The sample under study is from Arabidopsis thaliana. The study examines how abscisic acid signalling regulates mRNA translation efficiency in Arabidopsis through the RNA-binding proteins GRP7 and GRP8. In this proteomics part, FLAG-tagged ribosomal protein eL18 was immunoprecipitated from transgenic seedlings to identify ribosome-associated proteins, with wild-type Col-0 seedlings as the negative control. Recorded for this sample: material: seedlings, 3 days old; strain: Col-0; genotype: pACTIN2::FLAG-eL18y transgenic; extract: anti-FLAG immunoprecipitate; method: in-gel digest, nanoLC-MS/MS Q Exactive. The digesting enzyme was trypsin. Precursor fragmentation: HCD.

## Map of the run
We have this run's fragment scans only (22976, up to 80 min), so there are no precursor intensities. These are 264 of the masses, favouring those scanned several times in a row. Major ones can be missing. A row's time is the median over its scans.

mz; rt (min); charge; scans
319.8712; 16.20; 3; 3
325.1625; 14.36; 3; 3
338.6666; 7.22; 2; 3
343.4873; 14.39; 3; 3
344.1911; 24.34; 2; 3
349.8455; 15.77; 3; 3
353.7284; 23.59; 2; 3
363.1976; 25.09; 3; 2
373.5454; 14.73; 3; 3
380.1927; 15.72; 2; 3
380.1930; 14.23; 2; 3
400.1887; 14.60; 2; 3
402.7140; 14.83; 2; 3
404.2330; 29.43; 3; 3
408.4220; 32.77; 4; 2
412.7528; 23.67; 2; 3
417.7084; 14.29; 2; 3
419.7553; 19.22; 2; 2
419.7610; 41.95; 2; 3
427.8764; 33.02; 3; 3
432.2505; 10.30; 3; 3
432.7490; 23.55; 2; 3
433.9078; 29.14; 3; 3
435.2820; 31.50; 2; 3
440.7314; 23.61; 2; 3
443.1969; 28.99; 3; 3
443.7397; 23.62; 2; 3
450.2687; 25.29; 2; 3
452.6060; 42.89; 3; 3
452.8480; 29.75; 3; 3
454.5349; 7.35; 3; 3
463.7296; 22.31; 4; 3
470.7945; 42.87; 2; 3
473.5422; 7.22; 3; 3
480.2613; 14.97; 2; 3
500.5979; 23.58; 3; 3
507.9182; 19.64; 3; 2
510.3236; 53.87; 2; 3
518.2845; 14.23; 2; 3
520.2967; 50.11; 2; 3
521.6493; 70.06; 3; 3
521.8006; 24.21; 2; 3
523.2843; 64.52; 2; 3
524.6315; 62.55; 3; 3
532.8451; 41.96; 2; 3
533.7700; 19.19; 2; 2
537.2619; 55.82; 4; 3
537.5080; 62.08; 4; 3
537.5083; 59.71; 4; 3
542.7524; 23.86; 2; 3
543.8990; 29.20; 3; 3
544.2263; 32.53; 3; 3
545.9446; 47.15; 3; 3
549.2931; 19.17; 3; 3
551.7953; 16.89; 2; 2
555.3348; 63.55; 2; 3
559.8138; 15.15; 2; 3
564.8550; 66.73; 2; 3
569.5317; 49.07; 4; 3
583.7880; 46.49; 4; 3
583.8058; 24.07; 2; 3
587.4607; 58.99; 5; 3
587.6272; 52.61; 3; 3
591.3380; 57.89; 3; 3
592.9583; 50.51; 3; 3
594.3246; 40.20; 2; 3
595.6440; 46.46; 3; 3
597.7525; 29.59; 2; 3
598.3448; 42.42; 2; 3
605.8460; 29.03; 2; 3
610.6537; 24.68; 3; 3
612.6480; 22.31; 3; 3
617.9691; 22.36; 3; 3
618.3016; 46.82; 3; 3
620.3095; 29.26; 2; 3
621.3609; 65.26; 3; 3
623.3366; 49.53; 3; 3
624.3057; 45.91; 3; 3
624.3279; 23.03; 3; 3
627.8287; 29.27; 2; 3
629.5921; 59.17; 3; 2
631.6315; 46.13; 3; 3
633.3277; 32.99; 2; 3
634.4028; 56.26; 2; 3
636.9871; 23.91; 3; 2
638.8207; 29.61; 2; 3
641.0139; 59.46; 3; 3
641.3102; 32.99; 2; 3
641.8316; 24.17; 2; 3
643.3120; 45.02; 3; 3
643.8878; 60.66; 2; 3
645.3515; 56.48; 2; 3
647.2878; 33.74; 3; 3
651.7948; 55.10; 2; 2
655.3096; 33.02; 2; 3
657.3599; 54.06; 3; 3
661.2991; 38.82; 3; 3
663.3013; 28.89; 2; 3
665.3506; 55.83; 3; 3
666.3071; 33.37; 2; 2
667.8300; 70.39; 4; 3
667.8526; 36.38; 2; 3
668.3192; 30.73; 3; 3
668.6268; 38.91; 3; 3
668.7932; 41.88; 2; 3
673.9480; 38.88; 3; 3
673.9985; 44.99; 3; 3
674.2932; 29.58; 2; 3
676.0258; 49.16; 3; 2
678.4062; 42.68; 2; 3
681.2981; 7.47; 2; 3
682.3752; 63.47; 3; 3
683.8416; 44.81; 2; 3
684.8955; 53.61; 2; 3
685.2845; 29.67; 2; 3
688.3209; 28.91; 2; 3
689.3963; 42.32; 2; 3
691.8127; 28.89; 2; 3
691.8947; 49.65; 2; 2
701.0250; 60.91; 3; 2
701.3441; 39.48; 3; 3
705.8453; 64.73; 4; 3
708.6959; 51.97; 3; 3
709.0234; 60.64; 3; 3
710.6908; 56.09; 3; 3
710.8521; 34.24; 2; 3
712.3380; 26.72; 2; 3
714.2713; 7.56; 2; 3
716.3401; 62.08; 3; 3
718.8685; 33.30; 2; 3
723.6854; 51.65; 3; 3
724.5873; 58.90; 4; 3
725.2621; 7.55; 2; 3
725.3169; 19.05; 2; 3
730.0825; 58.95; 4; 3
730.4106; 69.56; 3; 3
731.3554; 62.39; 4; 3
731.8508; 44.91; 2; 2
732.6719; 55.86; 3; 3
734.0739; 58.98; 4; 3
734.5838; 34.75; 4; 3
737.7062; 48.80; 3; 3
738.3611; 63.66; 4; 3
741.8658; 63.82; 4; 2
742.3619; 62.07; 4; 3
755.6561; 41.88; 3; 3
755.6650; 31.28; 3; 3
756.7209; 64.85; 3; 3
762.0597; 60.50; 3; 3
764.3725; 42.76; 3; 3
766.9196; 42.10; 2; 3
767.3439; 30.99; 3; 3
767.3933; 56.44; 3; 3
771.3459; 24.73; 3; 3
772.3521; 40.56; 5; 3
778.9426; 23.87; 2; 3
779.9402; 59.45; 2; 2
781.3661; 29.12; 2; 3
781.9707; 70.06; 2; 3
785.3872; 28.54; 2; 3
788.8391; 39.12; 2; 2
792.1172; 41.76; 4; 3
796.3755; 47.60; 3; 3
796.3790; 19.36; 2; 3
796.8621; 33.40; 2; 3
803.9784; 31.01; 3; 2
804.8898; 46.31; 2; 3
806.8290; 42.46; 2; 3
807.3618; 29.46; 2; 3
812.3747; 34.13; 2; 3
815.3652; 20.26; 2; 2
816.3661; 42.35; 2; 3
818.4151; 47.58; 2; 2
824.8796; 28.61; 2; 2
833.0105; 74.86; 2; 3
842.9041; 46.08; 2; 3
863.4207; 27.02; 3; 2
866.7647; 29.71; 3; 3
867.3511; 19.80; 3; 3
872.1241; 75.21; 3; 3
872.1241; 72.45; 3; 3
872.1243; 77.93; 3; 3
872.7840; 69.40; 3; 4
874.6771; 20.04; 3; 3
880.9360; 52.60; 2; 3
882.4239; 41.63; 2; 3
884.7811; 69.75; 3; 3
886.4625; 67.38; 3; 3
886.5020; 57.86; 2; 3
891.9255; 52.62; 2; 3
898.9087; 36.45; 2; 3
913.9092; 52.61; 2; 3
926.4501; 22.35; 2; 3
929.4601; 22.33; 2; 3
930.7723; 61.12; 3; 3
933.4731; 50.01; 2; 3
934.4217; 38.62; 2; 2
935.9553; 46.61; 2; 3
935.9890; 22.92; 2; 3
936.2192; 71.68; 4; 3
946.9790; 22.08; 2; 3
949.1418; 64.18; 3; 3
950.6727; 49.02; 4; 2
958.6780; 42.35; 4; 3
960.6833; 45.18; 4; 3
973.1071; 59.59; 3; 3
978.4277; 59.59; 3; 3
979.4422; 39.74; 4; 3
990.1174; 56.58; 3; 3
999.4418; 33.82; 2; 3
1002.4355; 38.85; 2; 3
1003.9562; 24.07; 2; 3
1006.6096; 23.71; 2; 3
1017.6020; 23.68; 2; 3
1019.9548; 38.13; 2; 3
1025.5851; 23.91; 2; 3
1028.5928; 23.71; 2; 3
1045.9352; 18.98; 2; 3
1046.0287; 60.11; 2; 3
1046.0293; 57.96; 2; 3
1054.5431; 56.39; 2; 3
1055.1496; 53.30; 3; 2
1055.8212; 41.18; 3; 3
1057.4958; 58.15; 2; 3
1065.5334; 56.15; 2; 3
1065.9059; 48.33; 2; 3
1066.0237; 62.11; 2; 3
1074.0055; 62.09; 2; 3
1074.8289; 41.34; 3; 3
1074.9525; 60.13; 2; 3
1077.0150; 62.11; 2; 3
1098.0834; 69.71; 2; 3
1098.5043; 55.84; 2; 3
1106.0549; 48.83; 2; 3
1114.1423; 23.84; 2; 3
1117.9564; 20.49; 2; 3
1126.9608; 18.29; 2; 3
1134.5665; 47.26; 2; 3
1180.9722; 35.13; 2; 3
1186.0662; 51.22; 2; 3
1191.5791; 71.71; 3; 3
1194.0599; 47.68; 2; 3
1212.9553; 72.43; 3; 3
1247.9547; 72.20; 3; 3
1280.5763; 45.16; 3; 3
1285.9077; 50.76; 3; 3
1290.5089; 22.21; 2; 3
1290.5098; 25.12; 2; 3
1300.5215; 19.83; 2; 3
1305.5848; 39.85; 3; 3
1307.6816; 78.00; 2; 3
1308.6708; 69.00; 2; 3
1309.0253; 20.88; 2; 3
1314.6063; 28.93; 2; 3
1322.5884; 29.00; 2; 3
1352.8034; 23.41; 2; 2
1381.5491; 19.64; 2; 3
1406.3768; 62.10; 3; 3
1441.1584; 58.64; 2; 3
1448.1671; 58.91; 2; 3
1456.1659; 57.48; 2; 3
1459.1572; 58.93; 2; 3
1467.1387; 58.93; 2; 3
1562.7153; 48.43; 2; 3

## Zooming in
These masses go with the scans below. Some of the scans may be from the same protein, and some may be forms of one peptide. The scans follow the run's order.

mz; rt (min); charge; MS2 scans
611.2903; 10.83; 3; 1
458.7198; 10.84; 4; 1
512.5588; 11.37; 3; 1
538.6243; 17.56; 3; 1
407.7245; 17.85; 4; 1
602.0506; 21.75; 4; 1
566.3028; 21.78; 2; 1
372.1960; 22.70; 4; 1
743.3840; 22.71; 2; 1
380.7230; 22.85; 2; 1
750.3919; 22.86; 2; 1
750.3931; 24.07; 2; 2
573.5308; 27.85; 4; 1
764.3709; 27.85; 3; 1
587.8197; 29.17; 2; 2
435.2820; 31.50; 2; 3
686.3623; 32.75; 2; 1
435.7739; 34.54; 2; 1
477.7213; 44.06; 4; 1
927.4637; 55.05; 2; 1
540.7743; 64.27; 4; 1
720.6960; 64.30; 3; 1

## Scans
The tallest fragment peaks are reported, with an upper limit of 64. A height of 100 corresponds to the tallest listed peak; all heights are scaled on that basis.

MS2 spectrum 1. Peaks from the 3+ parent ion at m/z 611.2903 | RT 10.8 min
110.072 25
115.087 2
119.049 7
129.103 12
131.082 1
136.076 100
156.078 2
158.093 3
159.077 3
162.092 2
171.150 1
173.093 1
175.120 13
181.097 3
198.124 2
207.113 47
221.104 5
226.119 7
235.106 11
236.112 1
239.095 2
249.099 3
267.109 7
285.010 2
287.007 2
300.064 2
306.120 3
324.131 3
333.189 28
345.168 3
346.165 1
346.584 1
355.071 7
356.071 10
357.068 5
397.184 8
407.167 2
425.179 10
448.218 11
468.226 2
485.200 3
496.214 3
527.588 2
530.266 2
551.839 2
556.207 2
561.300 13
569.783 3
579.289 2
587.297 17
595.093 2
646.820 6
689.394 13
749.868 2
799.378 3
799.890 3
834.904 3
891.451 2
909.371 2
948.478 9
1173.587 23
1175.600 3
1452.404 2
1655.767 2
Peak labels:
- imm. H, 110.072
- int. TG-CO, 131.082
- imm. Y, 136.076
- y1-NH3, 158.093
- int. TG, 159.077
- int. AT, 173.093
- y1, 175.120
- int. PQ-CO, 198.124
- a2, 207.113
- int. PQ, 226.119
- b2, 235.106
- int. EH-H2O, 249.099
- int. EH, 267.109
- int. GEH-H2O, 306.120
- int. GEH, 324.131
- y3, 333.189
- int. TGEH, 425.179
- y4, 448.218
- int. PQGSD, 485.200
- y10-NH3++, 530.266
- y5, 561.300
- y11++, 587.297
- y12-H2O++, 646.820
- y6, 689.394
- y15++, 799.378
- y16++, 834.904
- y8, 891.451
- y9, 948.478
- y11, 1173.587
Likeliest peptide: YATGEHPQGSDKLDSAR [0.99]
Protein: Oleosin 18.5 kDa (At4g25140, P29525)

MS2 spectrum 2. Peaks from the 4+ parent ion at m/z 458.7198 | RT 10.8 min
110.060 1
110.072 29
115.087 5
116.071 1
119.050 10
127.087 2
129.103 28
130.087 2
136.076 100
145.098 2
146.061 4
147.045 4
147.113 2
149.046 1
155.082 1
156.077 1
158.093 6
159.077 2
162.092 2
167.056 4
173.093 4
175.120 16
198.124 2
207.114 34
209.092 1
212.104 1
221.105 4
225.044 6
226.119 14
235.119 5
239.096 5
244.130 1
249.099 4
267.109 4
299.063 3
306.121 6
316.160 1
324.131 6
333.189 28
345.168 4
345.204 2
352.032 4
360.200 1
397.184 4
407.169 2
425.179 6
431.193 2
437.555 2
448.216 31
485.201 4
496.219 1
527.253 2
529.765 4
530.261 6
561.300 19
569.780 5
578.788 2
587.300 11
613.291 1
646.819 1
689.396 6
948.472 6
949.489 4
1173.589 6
The same neutral mass as scan 1, in a different charge state and at about the same time. Shared peaks include scan 1's y1, y3, y4, y5, y6, y9, y11 and y11++.
Peak labels:
- imm. H, 110.072
- imm. Y, 136.076
- int. AT-CO, 145.098
- int. AT-H2O, 155.082
- y1-NH3, 158.093
- int. TG, 159.077
- int. AT, 173.093
- y1, 175.120
- int. PQ-CO, 198.124
- a2, 207.114
- int. PQ, 226.119
- int. HP, 235.119
- int. DK, 244.130
- int. EH-H2O, 249.099
- int. EH, 267.109
- int. GEH-H2O, 306.121
- y3-NH3, 316.160
- int. GEH, 324.131
- y3, 333.189
- y6++, 345.204
- int. TGEH, 425.179
- y4-NH3, 431.193
- y12+++, 437.555
- y4, 448.216
- int. PQGSD, 485.201
- y10-H2O++, 529.765
- y10-NH3++, 530.261
- y5, 561.300
- y11-NH3++, 578.788
- y11++, 587.300
- int. PQGSDK, 613.291
- y12-H2O++, 646.819
- y6, 689.396
- y9, 948.472
- y11, 1173.589
Likeliest peptide: YATGEHPQGSDKLDSAR [0.99]
Protein: Oleosin 18.5 kDa (At4g25140, P29525)

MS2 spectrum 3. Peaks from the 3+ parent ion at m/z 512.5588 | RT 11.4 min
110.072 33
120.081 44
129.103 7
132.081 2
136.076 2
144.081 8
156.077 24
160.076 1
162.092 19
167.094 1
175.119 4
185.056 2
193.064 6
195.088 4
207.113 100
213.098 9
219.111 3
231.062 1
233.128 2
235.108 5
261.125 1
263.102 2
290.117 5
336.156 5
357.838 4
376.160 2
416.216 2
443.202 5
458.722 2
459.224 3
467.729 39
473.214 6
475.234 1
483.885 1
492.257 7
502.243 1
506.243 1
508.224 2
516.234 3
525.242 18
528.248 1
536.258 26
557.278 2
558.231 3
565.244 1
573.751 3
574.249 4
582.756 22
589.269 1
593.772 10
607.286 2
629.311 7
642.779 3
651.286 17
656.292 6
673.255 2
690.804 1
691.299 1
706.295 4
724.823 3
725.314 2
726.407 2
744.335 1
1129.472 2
Peak labels:
- imm. H, 110.072
- imm. F, 120.081
- imm. Y, 136.076
- y1, 156.077
- y2-H2O, 195.088
- a2, 207.113
- y2, 213.098
- int. DD, 231.062
- int. PY-CO, 233.128
- b2, 235.108
- int. PY, 261.125
- int. FD, 263.102
- y3, 376.160
- int. DGNR, 443.202
- y4, 473.214
- y9++, 536.258
- y10++, 593.772
- y5, 629.311
- y11-NH3++, 642.779
- y11++, 651.286
- b12++, 690.804
- b12++ isotope, 691.299
- y12++, 724.823
- y6, 744.335
Likeliest peptide: SFDDGNRDRPYGH [0.99]
Protein: Large ribosomal subunit protein eL27x (RPL27C, P51419)

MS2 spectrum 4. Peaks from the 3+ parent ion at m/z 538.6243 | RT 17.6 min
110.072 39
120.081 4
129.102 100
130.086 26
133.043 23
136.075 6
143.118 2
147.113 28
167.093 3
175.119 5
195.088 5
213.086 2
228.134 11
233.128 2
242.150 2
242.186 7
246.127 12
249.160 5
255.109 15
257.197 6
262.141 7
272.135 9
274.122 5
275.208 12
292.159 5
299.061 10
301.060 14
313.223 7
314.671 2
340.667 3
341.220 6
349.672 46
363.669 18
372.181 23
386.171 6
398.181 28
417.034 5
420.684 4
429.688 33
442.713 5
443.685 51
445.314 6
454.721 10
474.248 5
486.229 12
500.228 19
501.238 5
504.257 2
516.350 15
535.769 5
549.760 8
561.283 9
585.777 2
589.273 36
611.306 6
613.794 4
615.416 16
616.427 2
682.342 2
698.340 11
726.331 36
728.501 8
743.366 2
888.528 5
Peak labels:
- imm. H, 110.072
- y1-H2O, 129.102
- y1-NH3, 130.086
- imm. C(cam), 133.043
- imm. Y, 136.075
- y1, 147.113
- int. GH-CO, 167.093
- int. GH, 195.088
- int. VAG, 228.134
- int. AGL, 242.150
- int. LK, 242.186
- int. C[+57.0215]L-CO, 246.127
- b2-NH3, 255.109
- y2-H2O, 257.197
- b2, 272.135
- int. C[+57.0215]L, 274.122
- y2, 275.208
- int. LVAG, 341.220
- b6++, 363.669
- b7++, 443.685
- y4, 445.314
- int. RPYG, 474.248
- b8++, 500.228
- y5, 516.350
- b9++, 549.760
- b5, 589.273
- b11++, 613.794
- y6, 615.416
- a6, 698.340
- b6, 726.331
- y7, 728.501
- y8, 888.528
Likeliest peptide: DRPYGHC[+57.0215]LVAGLKK [0.99]
Protein: Large ribosomal subunit protein eL27x (RPL27C, P51419)

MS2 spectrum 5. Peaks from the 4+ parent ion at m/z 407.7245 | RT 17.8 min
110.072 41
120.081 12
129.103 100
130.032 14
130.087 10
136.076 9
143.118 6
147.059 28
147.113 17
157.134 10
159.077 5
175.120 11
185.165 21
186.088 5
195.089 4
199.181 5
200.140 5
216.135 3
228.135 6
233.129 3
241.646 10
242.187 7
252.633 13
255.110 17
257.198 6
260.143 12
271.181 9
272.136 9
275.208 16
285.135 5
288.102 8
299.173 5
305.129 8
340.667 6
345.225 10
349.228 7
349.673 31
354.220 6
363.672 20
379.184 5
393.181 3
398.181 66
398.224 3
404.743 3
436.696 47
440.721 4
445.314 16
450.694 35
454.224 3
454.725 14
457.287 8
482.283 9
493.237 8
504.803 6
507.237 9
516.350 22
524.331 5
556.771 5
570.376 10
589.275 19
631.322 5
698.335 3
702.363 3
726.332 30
Against scan 4, this peptide measures about 14.02 Da heavier. Shared peaks include scan 4's b2, b5, b6, b6++, y1, y2, y4 and y5. Moved by the same mass, divided by the ion's charge: that scan's b7++ to 450.694, b8++ to 507.237, b9++ to 556.771.
Peak labels:
- imm. H, 110.072
- y1-H2O, 129.103
- y1-NH3, 130.087
- imm. Y, 136.076
- y1, 147.113
- int. VAG, 228.135
- b2-NH3, 255.110
- y2-H2O, 257.198
- b2, 272.136
- y2, 275.208
- b6++, 363.672
- y4, 445.314
- b7++, 450.694
- b8++, 507.237
- y5, 516.350
- b9++, 556.771
- b5, 589.275
- a6, 698.335
- b6, 726.332
Likeliest peptide: DRPYGHC[+71.0371]LVAGLKK [0.90]
Protein: Large ribosomal subunit protein eL27x (RPL27C, P51419)

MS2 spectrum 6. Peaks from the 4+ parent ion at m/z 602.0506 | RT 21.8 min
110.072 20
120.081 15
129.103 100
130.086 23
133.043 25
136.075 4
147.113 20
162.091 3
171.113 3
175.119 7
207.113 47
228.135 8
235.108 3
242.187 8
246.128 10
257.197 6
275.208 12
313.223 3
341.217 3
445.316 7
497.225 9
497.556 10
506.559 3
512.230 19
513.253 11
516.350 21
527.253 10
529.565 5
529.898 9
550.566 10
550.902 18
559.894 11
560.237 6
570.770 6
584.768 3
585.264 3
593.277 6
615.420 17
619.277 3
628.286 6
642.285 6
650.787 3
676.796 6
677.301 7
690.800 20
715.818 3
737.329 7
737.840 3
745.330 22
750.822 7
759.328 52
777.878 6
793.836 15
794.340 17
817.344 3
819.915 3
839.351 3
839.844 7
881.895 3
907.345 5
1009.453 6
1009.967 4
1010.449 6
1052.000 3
Against scan 4, this peptide measures about 791.32 Da heavier. The peaks in common include that scan's y1, y2, y4, y5 and y6. Moved by the same mass, divided by the ion's charge: that scan's b6++ to 759.328 (b13++ here), b7++ to 839.351 (b14++ here), b11++ to 1009.453 (b18++ here).
Peak labels:
- imm. H, 110.072
- imm. F, 120.081
- y1-H2O, 129.103
- y1-NH3, 130.086
- imm. C(cam), 133.043
- imm. Y, 136.075
- y1, 147.113
- int. VA, 171.113
- a2, 207.113
- int. VAG, 228.135
- b2, 235.108
- int. LK, 242.187
- y2-H2O, 257.197
- y2, 275.208
- int. LVAG, 341.217
- y4, 445.316
- b13+++, 506.559
- y5, 516.350
- b14+++, 559.894
- y6, 615.420
- b12++, 690.800
- b13-NH3++, 750.822
- b13++, 759.328
- b14++, 839.351
- b8, 907.345
- b18++, 1009.453
Likeliest peptide: SFDDGNRDRPYGHC[+57.0215]LVAGLKK [0.99]
Protein: Large ribosomal subunit protein eL27x (RPL27C, P51419)

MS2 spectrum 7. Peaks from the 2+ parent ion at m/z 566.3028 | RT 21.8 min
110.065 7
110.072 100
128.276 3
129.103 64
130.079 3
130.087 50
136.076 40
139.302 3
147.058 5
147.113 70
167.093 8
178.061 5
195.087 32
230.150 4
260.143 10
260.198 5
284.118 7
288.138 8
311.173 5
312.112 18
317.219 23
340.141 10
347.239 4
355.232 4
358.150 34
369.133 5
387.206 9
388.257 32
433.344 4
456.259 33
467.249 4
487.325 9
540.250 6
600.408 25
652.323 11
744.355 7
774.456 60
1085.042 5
Peak labels:
- imm. H, 110.072
- y1-H2O, 129.103
- y1-NH3, 130.087
- imm. Y, 136.076
- y1, 147.113
- int. GH-CO, 167.093
- int. GH, 195.087
- int. C[+71.0371]L-CO, 260.143
- y2, 260.198
- int. HC[+71.0371]-CO, 284.118
- int. C[+71.0371]L, 288.138
- int. HC[+71.0371], 312.112
- y3, 317.219
- b3-H2O, 340.141
- b3, 358.150
- int. GHC[+71.0371], 369.133
- int. C[+71.0371]LV, 387.206
- y4, 388.257
- y8++, 456.259
- y5, 487.325
- y6, 600.408
- b6, 744.355
- y7, 774.456
Likeliest peptide: YGHC[+71.0371]LVAGLK [0.90]
Protein: Large ribosomal subunit protein eL27x (RPL27C, P51419) (or a close relative)

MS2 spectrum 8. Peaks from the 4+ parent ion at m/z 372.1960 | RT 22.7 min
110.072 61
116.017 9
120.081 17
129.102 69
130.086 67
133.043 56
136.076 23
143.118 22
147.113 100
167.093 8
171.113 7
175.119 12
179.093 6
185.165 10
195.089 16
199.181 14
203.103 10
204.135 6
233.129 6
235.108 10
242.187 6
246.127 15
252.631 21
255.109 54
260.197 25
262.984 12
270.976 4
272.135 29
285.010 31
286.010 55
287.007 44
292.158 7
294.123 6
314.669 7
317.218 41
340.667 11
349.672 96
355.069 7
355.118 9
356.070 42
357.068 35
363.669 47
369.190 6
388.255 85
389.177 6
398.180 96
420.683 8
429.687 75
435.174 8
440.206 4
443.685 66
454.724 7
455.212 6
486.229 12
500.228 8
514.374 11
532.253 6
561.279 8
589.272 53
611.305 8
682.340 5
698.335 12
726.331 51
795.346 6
Compared with scan 4, the neutral mass is about 128.10 Da lighter. Shared peaks include that scan's b2, b5, b6, b6++, b7++, b8++ and y1. Shifted by that mass: that scan's y4 to 317.218 (y3 here), y5 to 388.255 (y4 here).
Peak labels:
- imm. H, 110.072
- y1-H2O, 129.102
- y1-NH3, 130.086
- imm. C(cam), 133.043
- imm. Y, 136.076
- int. VA-CO, 143.118
- y1, 147.113
- int. GH-CO, 167.093
- int. VA, 171.113
- int. GH, 195.089
- y2-H2O, 242.187
- b2-NH3, 255.109
- y2, 260.197
- b2, 272.135
- y3, 317.218
- int. GHC[+57.0215], 355.118
- b6++, 363.669
- b3, 369.190
- y4, 388.255
- b7-NH3++, 435.174
- b7++, 443.685
- b8++, 500.228
- b4, 532.253
- a5, 561.279
- b5, 589.272
- a6, 698.335
- b6, 726.331
Likeliest peptide: DRPYGHC[+57.0215]LVAGLK [0.99]
Protein: Large ribosomal subunit protein eL27x (RPL27C, P51419)

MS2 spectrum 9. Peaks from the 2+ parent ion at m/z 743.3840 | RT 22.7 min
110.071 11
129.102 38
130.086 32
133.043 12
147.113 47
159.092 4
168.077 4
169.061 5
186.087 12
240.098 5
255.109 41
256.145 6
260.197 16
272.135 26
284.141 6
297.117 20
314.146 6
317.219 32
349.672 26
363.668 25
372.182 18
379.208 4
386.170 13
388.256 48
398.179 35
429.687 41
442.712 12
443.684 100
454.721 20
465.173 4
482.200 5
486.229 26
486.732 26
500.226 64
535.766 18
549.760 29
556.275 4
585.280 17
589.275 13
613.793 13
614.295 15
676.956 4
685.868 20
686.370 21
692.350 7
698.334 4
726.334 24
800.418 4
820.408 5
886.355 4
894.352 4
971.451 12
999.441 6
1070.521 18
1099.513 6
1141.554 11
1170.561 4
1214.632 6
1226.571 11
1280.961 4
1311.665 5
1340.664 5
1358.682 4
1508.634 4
The same neutral mass as scan 8, in a different charge state and at about the same time. Shared peaks include that scan's b6, b6++, b7++, b8++, y1, y2, y3 and y4.
Peak labels:
- imm. H, 110.071
- y1-H2O, 129.102
- y1-NH3, 130.086
- imm. C(cam), 133.043
- y1, 147.113
- b2-NH3, 255.109
- y2, 260.197
- b2, 272.135
- y3, 317.219
- b6++, 363.668
- y4, 388.256
- b7++, 443.684
- b8++, 500.226
- b9++, 549.760
- b10++, 585.280
- b5, 589.275
- b11++, 613.793
- b11++ isotope, 614.295
- y12++, 685.868
- y12++ isotope, 686.370
- a6, 698.334
- b6, 726.334
- b7, 886.355
- a8, 971.451
- b8, 999.441
- y11, 1214.632
- b11, 1226.571
Likeliest peptide: DRPYGHC[+57.0215]LVAGLK [0.99]
Protein: Large ribosomal subunit protein eL27x (RPL27C, P51419)
Likely co-fragmented peptide: QGQQGQPWEGQGQQGQQGFR, 3+, precursor 743.68. Ions: b2 186.087, b3 314.146, y3 379.208, y6 692.350, y7 820.408

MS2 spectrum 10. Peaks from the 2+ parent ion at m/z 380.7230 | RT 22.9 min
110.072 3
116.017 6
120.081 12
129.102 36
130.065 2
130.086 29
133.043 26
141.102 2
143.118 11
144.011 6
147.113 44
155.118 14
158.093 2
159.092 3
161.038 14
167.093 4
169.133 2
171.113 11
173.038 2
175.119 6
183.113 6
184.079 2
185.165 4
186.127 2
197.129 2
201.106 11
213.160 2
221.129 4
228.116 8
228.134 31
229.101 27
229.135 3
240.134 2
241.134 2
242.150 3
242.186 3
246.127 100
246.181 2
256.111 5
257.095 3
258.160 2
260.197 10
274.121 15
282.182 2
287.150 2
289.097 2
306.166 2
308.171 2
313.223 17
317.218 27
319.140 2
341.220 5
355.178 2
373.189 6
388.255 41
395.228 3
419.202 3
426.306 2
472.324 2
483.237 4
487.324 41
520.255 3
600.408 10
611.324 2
Compared with scan 9, the neutral mass is about 725.32 Da lighter. Shared peaks include that scan's y1, y2, y3 and y4. Moved by the same mass: that scan's b8 to 274.121 (b2 here).
Peak labels:
- y1-H2O, 129.102
- y1-NH3, 130.086
- a1, 133.043
- int. VA-CO, 143.118
- y1, 147.113
- int. VA, 171.113
- int. LV-CO, 185.165
- int. LV, 213.160
- int. VAG, 228.134
- int. AGL, 242.150
- y2-H2O, 242.186
- a2, 246.127
- b2-H2O, 256.111
- y2, 260.197
- b2, 274.121
- y3, 317.218
- int. LVAG, 341.220
- b3-H2O, 355.178
- b3, 373.189
- y4, 388.255
- b5-H2O, 483.237
- y5, 487.324
- y6, 600.408
Likeliest peptide: C[+57.0215]LVAGLK [0.99]
Protein: Large ribosomal subunit protein eL27x (RPL27C, P51419) (or a close relative)

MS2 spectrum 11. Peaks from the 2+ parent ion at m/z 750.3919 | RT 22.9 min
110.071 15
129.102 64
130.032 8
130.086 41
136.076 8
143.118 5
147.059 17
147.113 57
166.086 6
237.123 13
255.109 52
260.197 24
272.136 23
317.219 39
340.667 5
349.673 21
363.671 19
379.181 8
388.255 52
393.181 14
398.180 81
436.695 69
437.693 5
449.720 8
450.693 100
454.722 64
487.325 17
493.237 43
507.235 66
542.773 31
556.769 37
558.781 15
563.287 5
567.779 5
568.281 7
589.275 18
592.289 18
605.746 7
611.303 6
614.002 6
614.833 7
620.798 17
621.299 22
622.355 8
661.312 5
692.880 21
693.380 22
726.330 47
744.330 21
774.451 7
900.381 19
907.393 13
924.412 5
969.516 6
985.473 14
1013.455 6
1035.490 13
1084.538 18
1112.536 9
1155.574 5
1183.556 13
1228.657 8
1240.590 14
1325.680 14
Compared with scan 8, the neutral mass is about 14.01 Da heavier. The peaks in common include that scan's b2, b5, b6, b6++, y1, y2, y3 and y4. Shifted by that mass, divided by the ion's charge: that scan's b7++ to 450.693, b8++ to 507.235.
Peak labels:
- imm. H, 110.071
- y1-H2O, 129.102
- y1-NH3, 130.086
- imm. Y, 136.076
- y1, 147.113
- b2-NH3, 255.109
- y2, 260.197
- b2, 272.136
- y3, 317.219
- b6++, 363.671
- y4, 388.255
- b7++, 450.693
- y5, 487.325
- b8++, 507.235
- b9++, 556.769
- b5, 589.275
- b10++, 592.289
- y11++, 614.833
- b11++, 620.798
- b11++ isotope, 621.299
- y12++, 692.880
- y12++ isotope, 693.380
- b6, 726.330
- y7, 774.451
- b7, 900.381
- a8, 985.473
- b8, 1013.455
- a9, 1084.538
- b9, 1112.536
- y11, 1228.657
- b11, 1240.590
Likeliest peptide: DRPYGHC[+71.0371]LVAGLK [0.90]
Protein: Large ribosomal subunit protein eL27x (RPL27C, P51419)

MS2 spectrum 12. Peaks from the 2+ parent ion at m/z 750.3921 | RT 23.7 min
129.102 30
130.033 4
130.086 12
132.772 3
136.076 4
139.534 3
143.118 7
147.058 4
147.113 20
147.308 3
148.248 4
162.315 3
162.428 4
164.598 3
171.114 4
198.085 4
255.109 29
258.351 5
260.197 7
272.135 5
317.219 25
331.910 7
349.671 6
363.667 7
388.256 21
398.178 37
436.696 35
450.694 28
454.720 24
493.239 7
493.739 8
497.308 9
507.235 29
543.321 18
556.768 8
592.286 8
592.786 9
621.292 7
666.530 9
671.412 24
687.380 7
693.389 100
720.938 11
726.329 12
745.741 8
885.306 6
The same precursor as scan 11. The peaks in common include that scan's b7++, b8++, b9++, b10++, y1, y2, y3 and y4.
Peak labels:
- y1-H2O, 129.102
- y1-NH3, 130.086
- imm. Y, 136.076
- y1, 147.113
- b2-NH3, 255.109
- y2, 260.197
- b2, 272.135
- y3, 317.219
- b6++, 363.667
- y4, 388.256
- b7++, 450.694
- b8++, 507.235
- b9++, 556.768
- b10++, 592.286
- b10++ isotope, 592.786
- b6, 726.329
Likeliest peptide: DRPYGHC[+71.0371]LVAGLK [0.90]
Protein: Large ribosomal subunit protein eL27x (RPL27C, P51419)

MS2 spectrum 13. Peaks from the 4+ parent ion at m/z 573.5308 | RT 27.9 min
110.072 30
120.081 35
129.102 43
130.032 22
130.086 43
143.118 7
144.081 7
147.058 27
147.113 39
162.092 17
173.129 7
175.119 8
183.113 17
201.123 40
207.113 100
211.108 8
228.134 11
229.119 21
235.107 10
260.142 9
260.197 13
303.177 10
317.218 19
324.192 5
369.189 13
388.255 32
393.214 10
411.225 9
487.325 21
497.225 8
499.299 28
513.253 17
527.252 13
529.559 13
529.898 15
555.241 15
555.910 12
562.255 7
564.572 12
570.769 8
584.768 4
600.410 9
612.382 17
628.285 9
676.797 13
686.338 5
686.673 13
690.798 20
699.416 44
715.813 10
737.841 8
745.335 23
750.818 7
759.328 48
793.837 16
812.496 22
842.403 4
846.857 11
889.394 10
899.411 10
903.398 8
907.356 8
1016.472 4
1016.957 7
Against scan 12, this peptide measures about 791.32 Da heavier. The peaks in common include that scan's y1, y2, y3 and y4. Shifted by that mass, divided by the ion's charge: that scan's b6++ to 759.328 (b13++ here).
Peak labels:
- imm. H, 110.072
- imm. F, 120.081
- y1-H2O, 129.102
- y1-NH3, 130.086
- y1, 147.113
- a2, 207.113
- int. VAG, 228.134
- b2, 235.107
- y2, 260.197
- y3, 317.218
- int. DRP, 369.189
- y4, 388.255
- y5, 487.325
- b14+++, 564.572
- y6, 600.410
- y18+++, 686.338
- b12++, 690.798
- b13-NH3++, 750.818
- b13++, 759.328
- b8, 907.356
Likeliest peptide: SFDDGNRDRPYGHC[+71.0371]LVAGLK [0.90]
Protein: Large ribosomal subunit protein eL27x (RPL27C, P51419)

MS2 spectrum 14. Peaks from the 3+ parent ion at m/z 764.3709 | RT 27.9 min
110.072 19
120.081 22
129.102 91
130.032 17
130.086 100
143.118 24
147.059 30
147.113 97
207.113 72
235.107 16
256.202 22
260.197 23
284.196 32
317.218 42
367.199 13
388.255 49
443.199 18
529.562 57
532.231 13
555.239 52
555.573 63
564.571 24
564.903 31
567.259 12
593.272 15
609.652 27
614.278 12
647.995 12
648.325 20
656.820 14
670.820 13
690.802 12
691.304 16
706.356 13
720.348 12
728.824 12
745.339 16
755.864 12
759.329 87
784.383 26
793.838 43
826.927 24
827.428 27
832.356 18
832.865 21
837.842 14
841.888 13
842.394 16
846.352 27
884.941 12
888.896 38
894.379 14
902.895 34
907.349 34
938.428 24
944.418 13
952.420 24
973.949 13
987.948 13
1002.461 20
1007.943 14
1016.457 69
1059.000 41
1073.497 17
The same neutral mass as scan 13, in a different charge state and at about the same time. Recurring here: that scan's b2, b8, b12++, b13++, y1, y2, y3 and y4.
Peak labels:
- imm. H, 110.072
- imm. F, 120.081
- y1-H2O, 129.102
- y1-NH3, 130.086
- y1, 147.113
- a2, 207.113
- b2, 235.107
- y2, 260.197
- int. LVA, 284.196
- y3, 317.218
- y4, 388.255
- int. DGNR, 443.199
- b9++, 532.231
- y17+++, 647.995
- y17+++ isotope, 648.325
- b12++, 690.802
- b12++ isotope, 691.304
- b13++, 759.329
- b14-NH3++, 837.842
- b14++, 846.352
- b15-NH3++, 894.379
- b15++, 902.895
- b8, 907.349
- b16++, 952.420
- b17++, 987.948
- b18-NH3++, 1007.943
- b18++, 1016.457
Likeliest peptide: SFDDGNRDRPYGHC[+71.0371]LVAGLK [0.90]
Protein: Large ribosomal subunit protein eL27x (RPL27C, P51419)

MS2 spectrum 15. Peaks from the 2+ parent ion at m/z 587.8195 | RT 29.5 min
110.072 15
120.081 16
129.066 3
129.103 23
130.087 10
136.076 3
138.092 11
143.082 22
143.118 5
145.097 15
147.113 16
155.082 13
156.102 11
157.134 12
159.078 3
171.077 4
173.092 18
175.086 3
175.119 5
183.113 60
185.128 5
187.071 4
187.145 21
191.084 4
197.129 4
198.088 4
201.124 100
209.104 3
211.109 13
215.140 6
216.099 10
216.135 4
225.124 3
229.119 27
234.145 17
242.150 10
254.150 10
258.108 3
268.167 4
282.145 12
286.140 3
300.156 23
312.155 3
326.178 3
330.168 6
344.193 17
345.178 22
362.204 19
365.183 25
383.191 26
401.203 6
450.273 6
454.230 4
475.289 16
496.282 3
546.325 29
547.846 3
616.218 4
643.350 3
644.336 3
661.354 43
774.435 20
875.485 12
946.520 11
Peak labels:
- y1-H2O, 129.103
- y1-NH3, 130.087
- int. AT-CO, 145.097
- y1, 147.113
- int. AT-H2O, 155.082
- int. AL-CO, 157.134
- int. DA-CO, 159.078
- int. AT, 173.092
- int. AL, 185.128
- int. DA, 187.071
- int. TL-CO, 187.145
- int. TL-H2O, 197.129
- int. QS-H2O, 198.088
- a2, 201.124
- b2-H2O, 211.109
- int. TL, 215.140
- int. QS, 216.099
- y2-H2O, 216.135
- b2, 229.119
- y2, 234.145
- int. LQ, 242.150
- b3-H2O, 282.145
- b3, 300.156
- int. TLD-H2O, 312.155
- int. TLD, 330.168
- y3-H2O, 344.193
- y3-NH3, 345.178
- y3, 362.204
- b4-H2O, 383.191
- b4, 401.203
- y4, 475.289
- b5-H2O, 496.282
- y5, 546.325
- y6, 661.354
- y7, 774.435
- y8, 875.485
- y9, 946.520
Likeliest peptide: EVATLDALQSK [0.99]
Protein: Large ribosomal subunit protein eL27x (RPL27C, P51419)

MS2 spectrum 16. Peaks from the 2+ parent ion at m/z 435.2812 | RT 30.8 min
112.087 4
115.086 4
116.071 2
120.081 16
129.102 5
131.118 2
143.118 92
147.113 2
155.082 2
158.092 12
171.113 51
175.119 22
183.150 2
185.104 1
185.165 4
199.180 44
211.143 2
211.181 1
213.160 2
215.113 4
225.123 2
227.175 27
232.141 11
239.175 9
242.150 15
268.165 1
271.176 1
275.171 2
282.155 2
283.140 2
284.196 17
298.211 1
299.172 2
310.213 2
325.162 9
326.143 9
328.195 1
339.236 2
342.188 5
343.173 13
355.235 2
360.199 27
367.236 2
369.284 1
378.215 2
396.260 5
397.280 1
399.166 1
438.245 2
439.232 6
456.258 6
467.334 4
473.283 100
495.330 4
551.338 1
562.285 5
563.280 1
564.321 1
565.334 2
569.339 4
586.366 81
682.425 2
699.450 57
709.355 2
Peak labels:
- imm. R-NH3, 112.087
- a2, 143.118
- y1-NH3, 158.092
- b2, 171.113
- y1, 175.119
- int. VI-CO, 185.165
- int. IL-CO, 199.180
- int. VI, 213.160
- y2-NH3, 215.113
- int. IL, 227.175
- y2, 232.141
- int. LQ, 242.150
- b3, 284.196
- int. LQG, 299.172
- y3-H2O, 342.188
- y3-NH3, 343.173
- int. LLQ, 355.235
- y3, 360.199
- a4, 369.284
- b4, 397.280
- y4-NH3, 456.258
- y4, 473.283
- y5-NH3, 569.339
- y5, 586.366
- y6-NH3, 682.425
- y6, 699.450
Likeliest peptide: AVILLQGR [0.99]
Protein: Large ribosomal subunit protein eL27x (RPL27C, P51419) (or a close relative)
Likely co-fragmented peptide: KGPLVVFGTEGAK, 3+, precursor 434.92. Ions: y1 147.113, y3 275.171, b4 396.260, b5 495.330, y6 562.285, y7 709.355

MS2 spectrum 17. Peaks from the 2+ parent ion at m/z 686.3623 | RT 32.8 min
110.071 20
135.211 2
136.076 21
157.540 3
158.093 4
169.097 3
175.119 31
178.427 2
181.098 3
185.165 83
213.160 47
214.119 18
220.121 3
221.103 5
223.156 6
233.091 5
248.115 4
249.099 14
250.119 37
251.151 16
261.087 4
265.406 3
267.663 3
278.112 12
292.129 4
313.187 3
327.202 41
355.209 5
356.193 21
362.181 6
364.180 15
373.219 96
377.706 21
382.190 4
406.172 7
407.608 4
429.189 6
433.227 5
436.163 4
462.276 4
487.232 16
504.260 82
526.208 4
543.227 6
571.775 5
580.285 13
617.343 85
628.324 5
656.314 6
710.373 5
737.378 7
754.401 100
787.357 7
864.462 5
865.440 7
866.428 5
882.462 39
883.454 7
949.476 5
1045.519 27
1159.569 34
Peak labels:
- imm. H, 110.071
- imm. Y, 136.076
- y1-NH3, 158.093
- y1, 175.119
- a2, 185.165
- b2, 213.160
- int. VN, 214.119
- int. HL-CO, 223.156
- int. NY-CO, 250.119
- int. HL, 251.151
- int. NY, 278.112
- int. YQ, 292.129
- b3, 327.202
- y3-H2O, 355.209
- y3-NH3, 356.193
- y3, 373.219
- y6++, 377.706
- int. HLM, 382.190
- int. NYQ, 406.172
- int. YQH, 429.189
- y4-NH3, 487.232
- y4, 504.260
- int. NYQH, 543.227
- y9-NH3++, 571.775
- y9++, 580.285
- y5, 617.343
- b6-H2O, 737.378
- y6, 754.401
- y7-NH3, 865.440
- y7, 882.462
- y8, 1045.519
- y9, 1159.569
Likeliest peptide: LVNYQHLMPTR [0.99]
Protein: Large ribosomal subunit protein eL27x (RPL27C, P51419) (or a close relative)

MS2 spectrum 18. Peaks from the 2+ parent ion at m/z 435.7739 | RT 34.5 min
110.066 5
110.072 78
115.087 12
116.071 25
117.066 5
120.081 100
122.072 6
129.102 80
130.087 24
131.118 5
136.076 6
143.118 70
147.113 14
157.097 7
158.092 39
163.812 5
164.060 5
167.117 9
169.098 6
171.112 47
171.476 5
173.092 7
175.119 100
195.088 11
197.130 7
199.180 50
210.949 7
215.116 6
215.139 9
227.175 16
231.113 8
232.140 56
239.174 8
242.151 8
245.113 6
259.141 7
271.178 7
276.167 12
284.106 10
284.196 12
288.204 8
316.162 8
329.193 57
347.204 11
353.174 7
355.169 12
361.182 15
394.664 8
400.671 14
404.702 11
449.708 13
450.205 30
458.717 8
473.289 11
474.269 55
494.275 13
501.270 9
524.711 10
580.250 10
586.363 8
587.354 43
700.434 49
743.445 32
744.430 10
Relative to scan 16, the neutral mass is about 0.99 Da heavier. The peaks in common include scan 16's b2, b3, y1 and y2. Shifted by that mass: that scan's y3 to 361.182, y4 to 474.269, y5 to 587.354, y6 to 700.434.
Peak labels:
- a2, 143.118
- y1-NH3, 158.092
- b2, 171.112
- y1, 175.119
- y2-NH3, 215.116
- y2, 232.140
- b3, 284.196
- y3, 361.182
- y4, 474.269
- y5, 587.354
- y6, 700.434
Likeliest peptide: AVILLQ[+0.9840]GR [0.99]
Protein: Large ribosomal subunit protein eL27x (RPL27C, P51419) (or a close relative)

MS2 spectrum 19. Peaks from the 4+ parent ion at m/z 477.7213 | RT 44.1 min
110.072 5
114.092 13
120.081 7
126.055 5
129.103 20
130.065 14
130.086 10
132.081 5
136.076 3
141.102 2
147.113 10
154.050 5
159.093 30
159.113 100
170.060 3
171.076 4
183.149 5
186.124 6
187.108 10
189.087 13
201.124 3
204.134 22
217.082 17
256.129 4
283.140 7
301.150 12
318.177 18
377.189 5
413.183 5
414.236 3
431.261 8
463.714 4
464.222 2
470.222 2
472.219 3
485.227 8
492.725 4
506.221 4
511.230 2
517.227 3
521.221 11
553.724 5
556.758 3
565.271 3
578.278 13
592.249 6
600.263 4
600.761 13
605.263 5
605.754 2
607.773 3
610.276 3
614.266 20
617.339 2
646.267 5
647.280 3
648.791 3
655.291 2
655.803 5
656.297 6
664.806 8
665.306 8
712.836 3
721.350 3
Peak labels:
- imm. H, 110.072
- y1-H2O, 129.103
- y1-NH3, 130.086
- y1, 147.113
- imm. W, 159.093
- a2, 159.113
- y2-H2O, 186.124
- b2, 187.108
- int. SE-CO, 189.087
- y2, 204.134
- int. SE, 217.082
- b3-H2O, 256.129
- y3-NH3, 301.150
- y3, 318.177
- y4-NH3, 414.236
- y4, 431.261
- y5, 617.339
- b11++, 646.267
Likeliest peptide: SVSELPIM[+15.9949]HQDWLNGK, carrying a calcium ion in place of two protons (+37.947 Da) at an undetermined site [0.40]

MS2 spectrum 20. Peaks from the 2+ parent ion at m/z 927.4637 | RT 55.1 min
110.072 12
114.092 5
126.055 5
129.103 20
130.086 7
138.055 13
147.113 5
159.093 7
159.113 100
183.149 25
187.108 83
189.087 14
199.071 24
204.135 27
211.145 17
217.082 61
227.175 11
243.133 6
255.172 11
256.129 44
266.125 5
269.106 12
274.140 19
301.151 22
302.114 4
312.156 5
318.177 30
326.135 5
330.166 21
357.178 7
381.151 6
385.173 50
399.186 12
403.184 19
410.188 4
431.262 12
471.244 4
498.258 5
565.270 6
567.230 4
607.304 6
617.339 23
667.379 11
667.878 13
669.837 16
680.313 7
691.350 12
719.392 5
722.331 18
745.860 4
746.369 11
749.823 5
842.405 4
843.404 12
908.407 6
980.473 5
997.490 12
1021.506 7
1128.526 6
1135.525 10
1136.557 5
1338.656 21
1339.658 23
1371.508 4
Peak labels:
- imm. H, 110.072
- y1-H2O, 129.103
- y1-NH3, 130.086
- y1, 147.113
- imm. W, 159.093
- a2, 159.113
- int. LP-CO, 183.149
- b2, 187.108
- int. SE-CO, 189.087
- int. SE-H2O, 199.071
- y2, 204.135
- int. LP, 211.145
- int. SE, 217.082
- int. EL, 243.133
- b3-H2O, 256.129
- int. HQ, 266.125
- int. MH, 269.106
- b3, 274.140
- y3-NH3, 301.151
- int. DW, 302.114
- int. SEL-H2O, 312.156
- y3, 318.177
- int. SEL, 330.166
- int. HQD, 381.151
- b4-H2O, 385.173
- b4, 403.184
- y4, 431.262
- b5-H2O, 498.258
- int. HQDW, 567.230
- int. PIMHQ, 607.304
- y5, 617.339
- y11++, 669.837
- int. PIMHQD, 722.331
- y7-NH3, 843.404
- y8, 997.490
- y9, 1128.526
- y11, 1338.656
- y11 isotope, 1339.658
Likeliest peptide: SVSELPIMHQDWLNGK [0.99]

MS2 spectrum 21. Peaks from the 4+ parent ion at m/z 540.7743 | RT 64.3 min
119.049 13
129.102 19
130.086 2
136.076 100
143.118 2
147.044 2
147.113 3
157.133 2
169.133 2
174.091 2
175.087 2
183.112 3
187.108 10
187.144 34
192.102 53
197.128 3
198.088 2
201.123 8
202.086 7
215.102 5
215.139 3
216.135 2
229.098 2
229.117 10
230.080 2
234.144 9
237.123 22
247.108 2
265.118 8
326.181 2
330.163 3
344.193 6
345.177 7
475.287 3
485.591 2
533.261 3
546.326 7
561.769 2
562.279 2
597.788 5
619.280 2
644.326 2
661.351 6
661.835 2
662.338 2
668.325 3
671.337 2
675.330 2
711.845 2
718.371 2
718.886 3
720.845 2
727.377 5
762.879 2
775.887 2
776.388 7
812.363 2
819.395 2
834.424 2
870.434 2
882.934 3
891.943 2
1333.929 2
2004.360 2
Against scan 15, the neutral mass is about 985.44 Da heavier. Shared peaks include that scan's y1, y2, y4, y5 and y6.
Peak labels:
- y1-H2O, 129.102
- y1-NH3, 130.086
- imm. Y, 136.076
- y1, 147.113
- int. DV-CO, 187.108
- int. TL-CO, 187.144
- int. TL-H2O, 197.128
- int. LD-CO, 201.123
- int. DV, 215.102
- int. TL, 215.139
- y2-H2O, 216.135
- int. LD, 229.117
- y2, 234.144
- a2, 237.123
- b2-H2O, 247.108
- b2, 265.118
- int. TLD, 330.163
- y3-H2O, 344.193
- y3-NH3, 345.177
- y4, 475.287
- y5, 546.326
- y11-H2O++, 597.788
- y6-NH3, 644.326
- y6, 661.351
- y12-H2O++, 661.835
- y12-H2O++ isotope, 662.338
- y13-H2O++, 718.371
- y13++, 727.377
- y14-H2O++, 775.887
- y14-NH3++, 776.388
- y15++, 834.424
- y16-H2O++, 882.934
- y16++, 891.943
Likeliest peptide: YTLDVDLKEVATLDALQSK and a calcium ion in place of two protons (+37.947 Da), position not fixed by the fragments [0.90]
Protein: Large ribosomal subunit protein eL27x (RPL27C, P51419)

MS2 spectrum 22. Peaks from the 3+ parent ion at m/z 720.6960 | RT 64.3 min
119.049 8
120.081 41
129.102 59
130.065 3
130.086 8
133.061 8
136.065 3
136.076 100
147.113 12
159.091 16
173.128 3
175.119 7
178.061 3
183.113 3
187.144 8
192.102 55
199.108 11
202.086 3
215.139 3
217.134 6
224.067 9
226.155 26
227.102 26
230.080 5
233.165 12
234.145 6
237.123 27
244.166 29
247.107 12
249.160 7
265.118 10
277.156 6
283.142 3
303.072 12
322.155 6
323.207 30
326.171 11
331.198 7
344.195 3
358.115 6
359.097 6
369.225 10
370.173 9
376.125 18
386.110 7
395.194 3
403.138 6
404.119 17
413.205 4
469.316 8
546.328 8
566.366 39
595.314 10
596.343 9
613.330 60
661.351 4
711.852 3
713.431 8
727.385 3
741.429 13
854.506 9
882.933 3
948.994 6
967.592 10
Peak labels:
- y1-H2O, 129.102
- y1-NH3, 130.086
- imm. Y, 136.076
- y1, 147.113
- y2, 234.145
- a2, 237.123
- b2-H2O, 247.107
- b2, 265.118
- y3-H2O, 344.195
- y5, 546.328
- y6, 661.351
- y13++, 727.385
- y16-H2O++, 882.933
Likeliest peptide: YTLDVDLKEVATLDALQSK, carrying a calcium ion in place of two protons (+37.947 Da) at an undetermined site [0.40]
Protein: Large ribosomal subunit protein eL27x (RPL27C, P51419), if the peptide is right

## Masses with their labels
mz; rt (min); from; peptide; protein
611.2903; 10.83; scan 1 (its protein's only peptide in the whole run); YATGEHPQGSDKLDSAR; At4g25140 (rests on one peptide)
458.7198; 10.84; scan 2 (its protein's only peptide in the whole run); YATGEHPQGSDKLDSAR; At4g25140 (rests on one peptide)
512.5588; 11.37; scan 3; SFDDGNRDRPYGH; RPL27C
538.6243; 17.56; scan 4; DRPYGHC[+57.0215]LVAGLKK; RPL27C
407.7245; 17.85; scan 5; DRPYGHC[+71.0371]LVAGLKK; RPL27C
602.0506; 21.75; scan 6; SFDDGNRDRPYGHC[+57.0215]LVAGLKK; RPL27C
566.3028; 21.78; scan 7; YGHC[+71.0371]LVAGLK; RPL27C (or a close relative)
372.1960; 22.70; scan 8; DRPYGHC[+57.0215]LVAGLK; RPL27C
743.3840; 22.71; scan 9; DRPYGHC[+57.0215]LVAGLK; RPL27C
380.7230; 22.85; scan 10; C[+57.0215]LVAGLK; RPL27C (or a close relative)
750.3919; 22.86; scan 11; DRPYGHC[+71.0371]LVAGLK; RPL27C
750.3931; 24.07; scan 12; DRPYGHC[+71.0371]LVAGLK; RPL27C
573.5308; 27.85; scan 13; SFDDGNRDRPYGHC[+71.0371]LVAGLK; RPL27C
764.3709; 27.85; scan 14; SFDDGNRDRPYGHC[+71.0371]LVAGLK; RPL27C
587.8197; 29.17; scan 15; EVATLDALQSK; RPL27C
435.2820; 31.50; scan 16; AVILLQGR; RPL27C (or a close relative)
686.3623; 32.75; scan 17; LVNYQHLMPTR; RPL27C (or a close relative)
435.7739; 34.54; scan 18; AVILLQ[+0.9840]GR; RPL27C (or a close relative)
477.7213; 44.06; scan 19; SVSELPIM[+15.9949]HQDWLNGK with a calcium ion in place of two protons (+37.947 Da) (unlocalised) (only a guess); -
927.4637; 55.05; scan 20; SVSELPIMHQDWLNGK; -
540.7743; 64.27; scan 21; YTLDVDLKEVATLDALQSK + a calcium ion in place of two protons (+37.947 Da) (site open); RPL27C
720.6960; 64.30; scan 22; YTLDVDLKEVATLDALQSK, carrying a calcium ion in place of two protons (+37.947 Da) at an undetermined site (only a guess); RPL27C, if the peptide is right

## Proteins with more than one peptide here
- Scans 3, 4, 5, 6, 7, 8, 9, 10, 11, 12, 13, 14, 15, 16, 17, 18 and 21: 11 peptides of Large ribosomal subunit protein eL27x (RPL27C, P51419). These scans cover residues 10-17, 28-48 and 74-103 of its 135 residues. 4 of the peptides could also come from a close relative. Scan 22 may belong here too.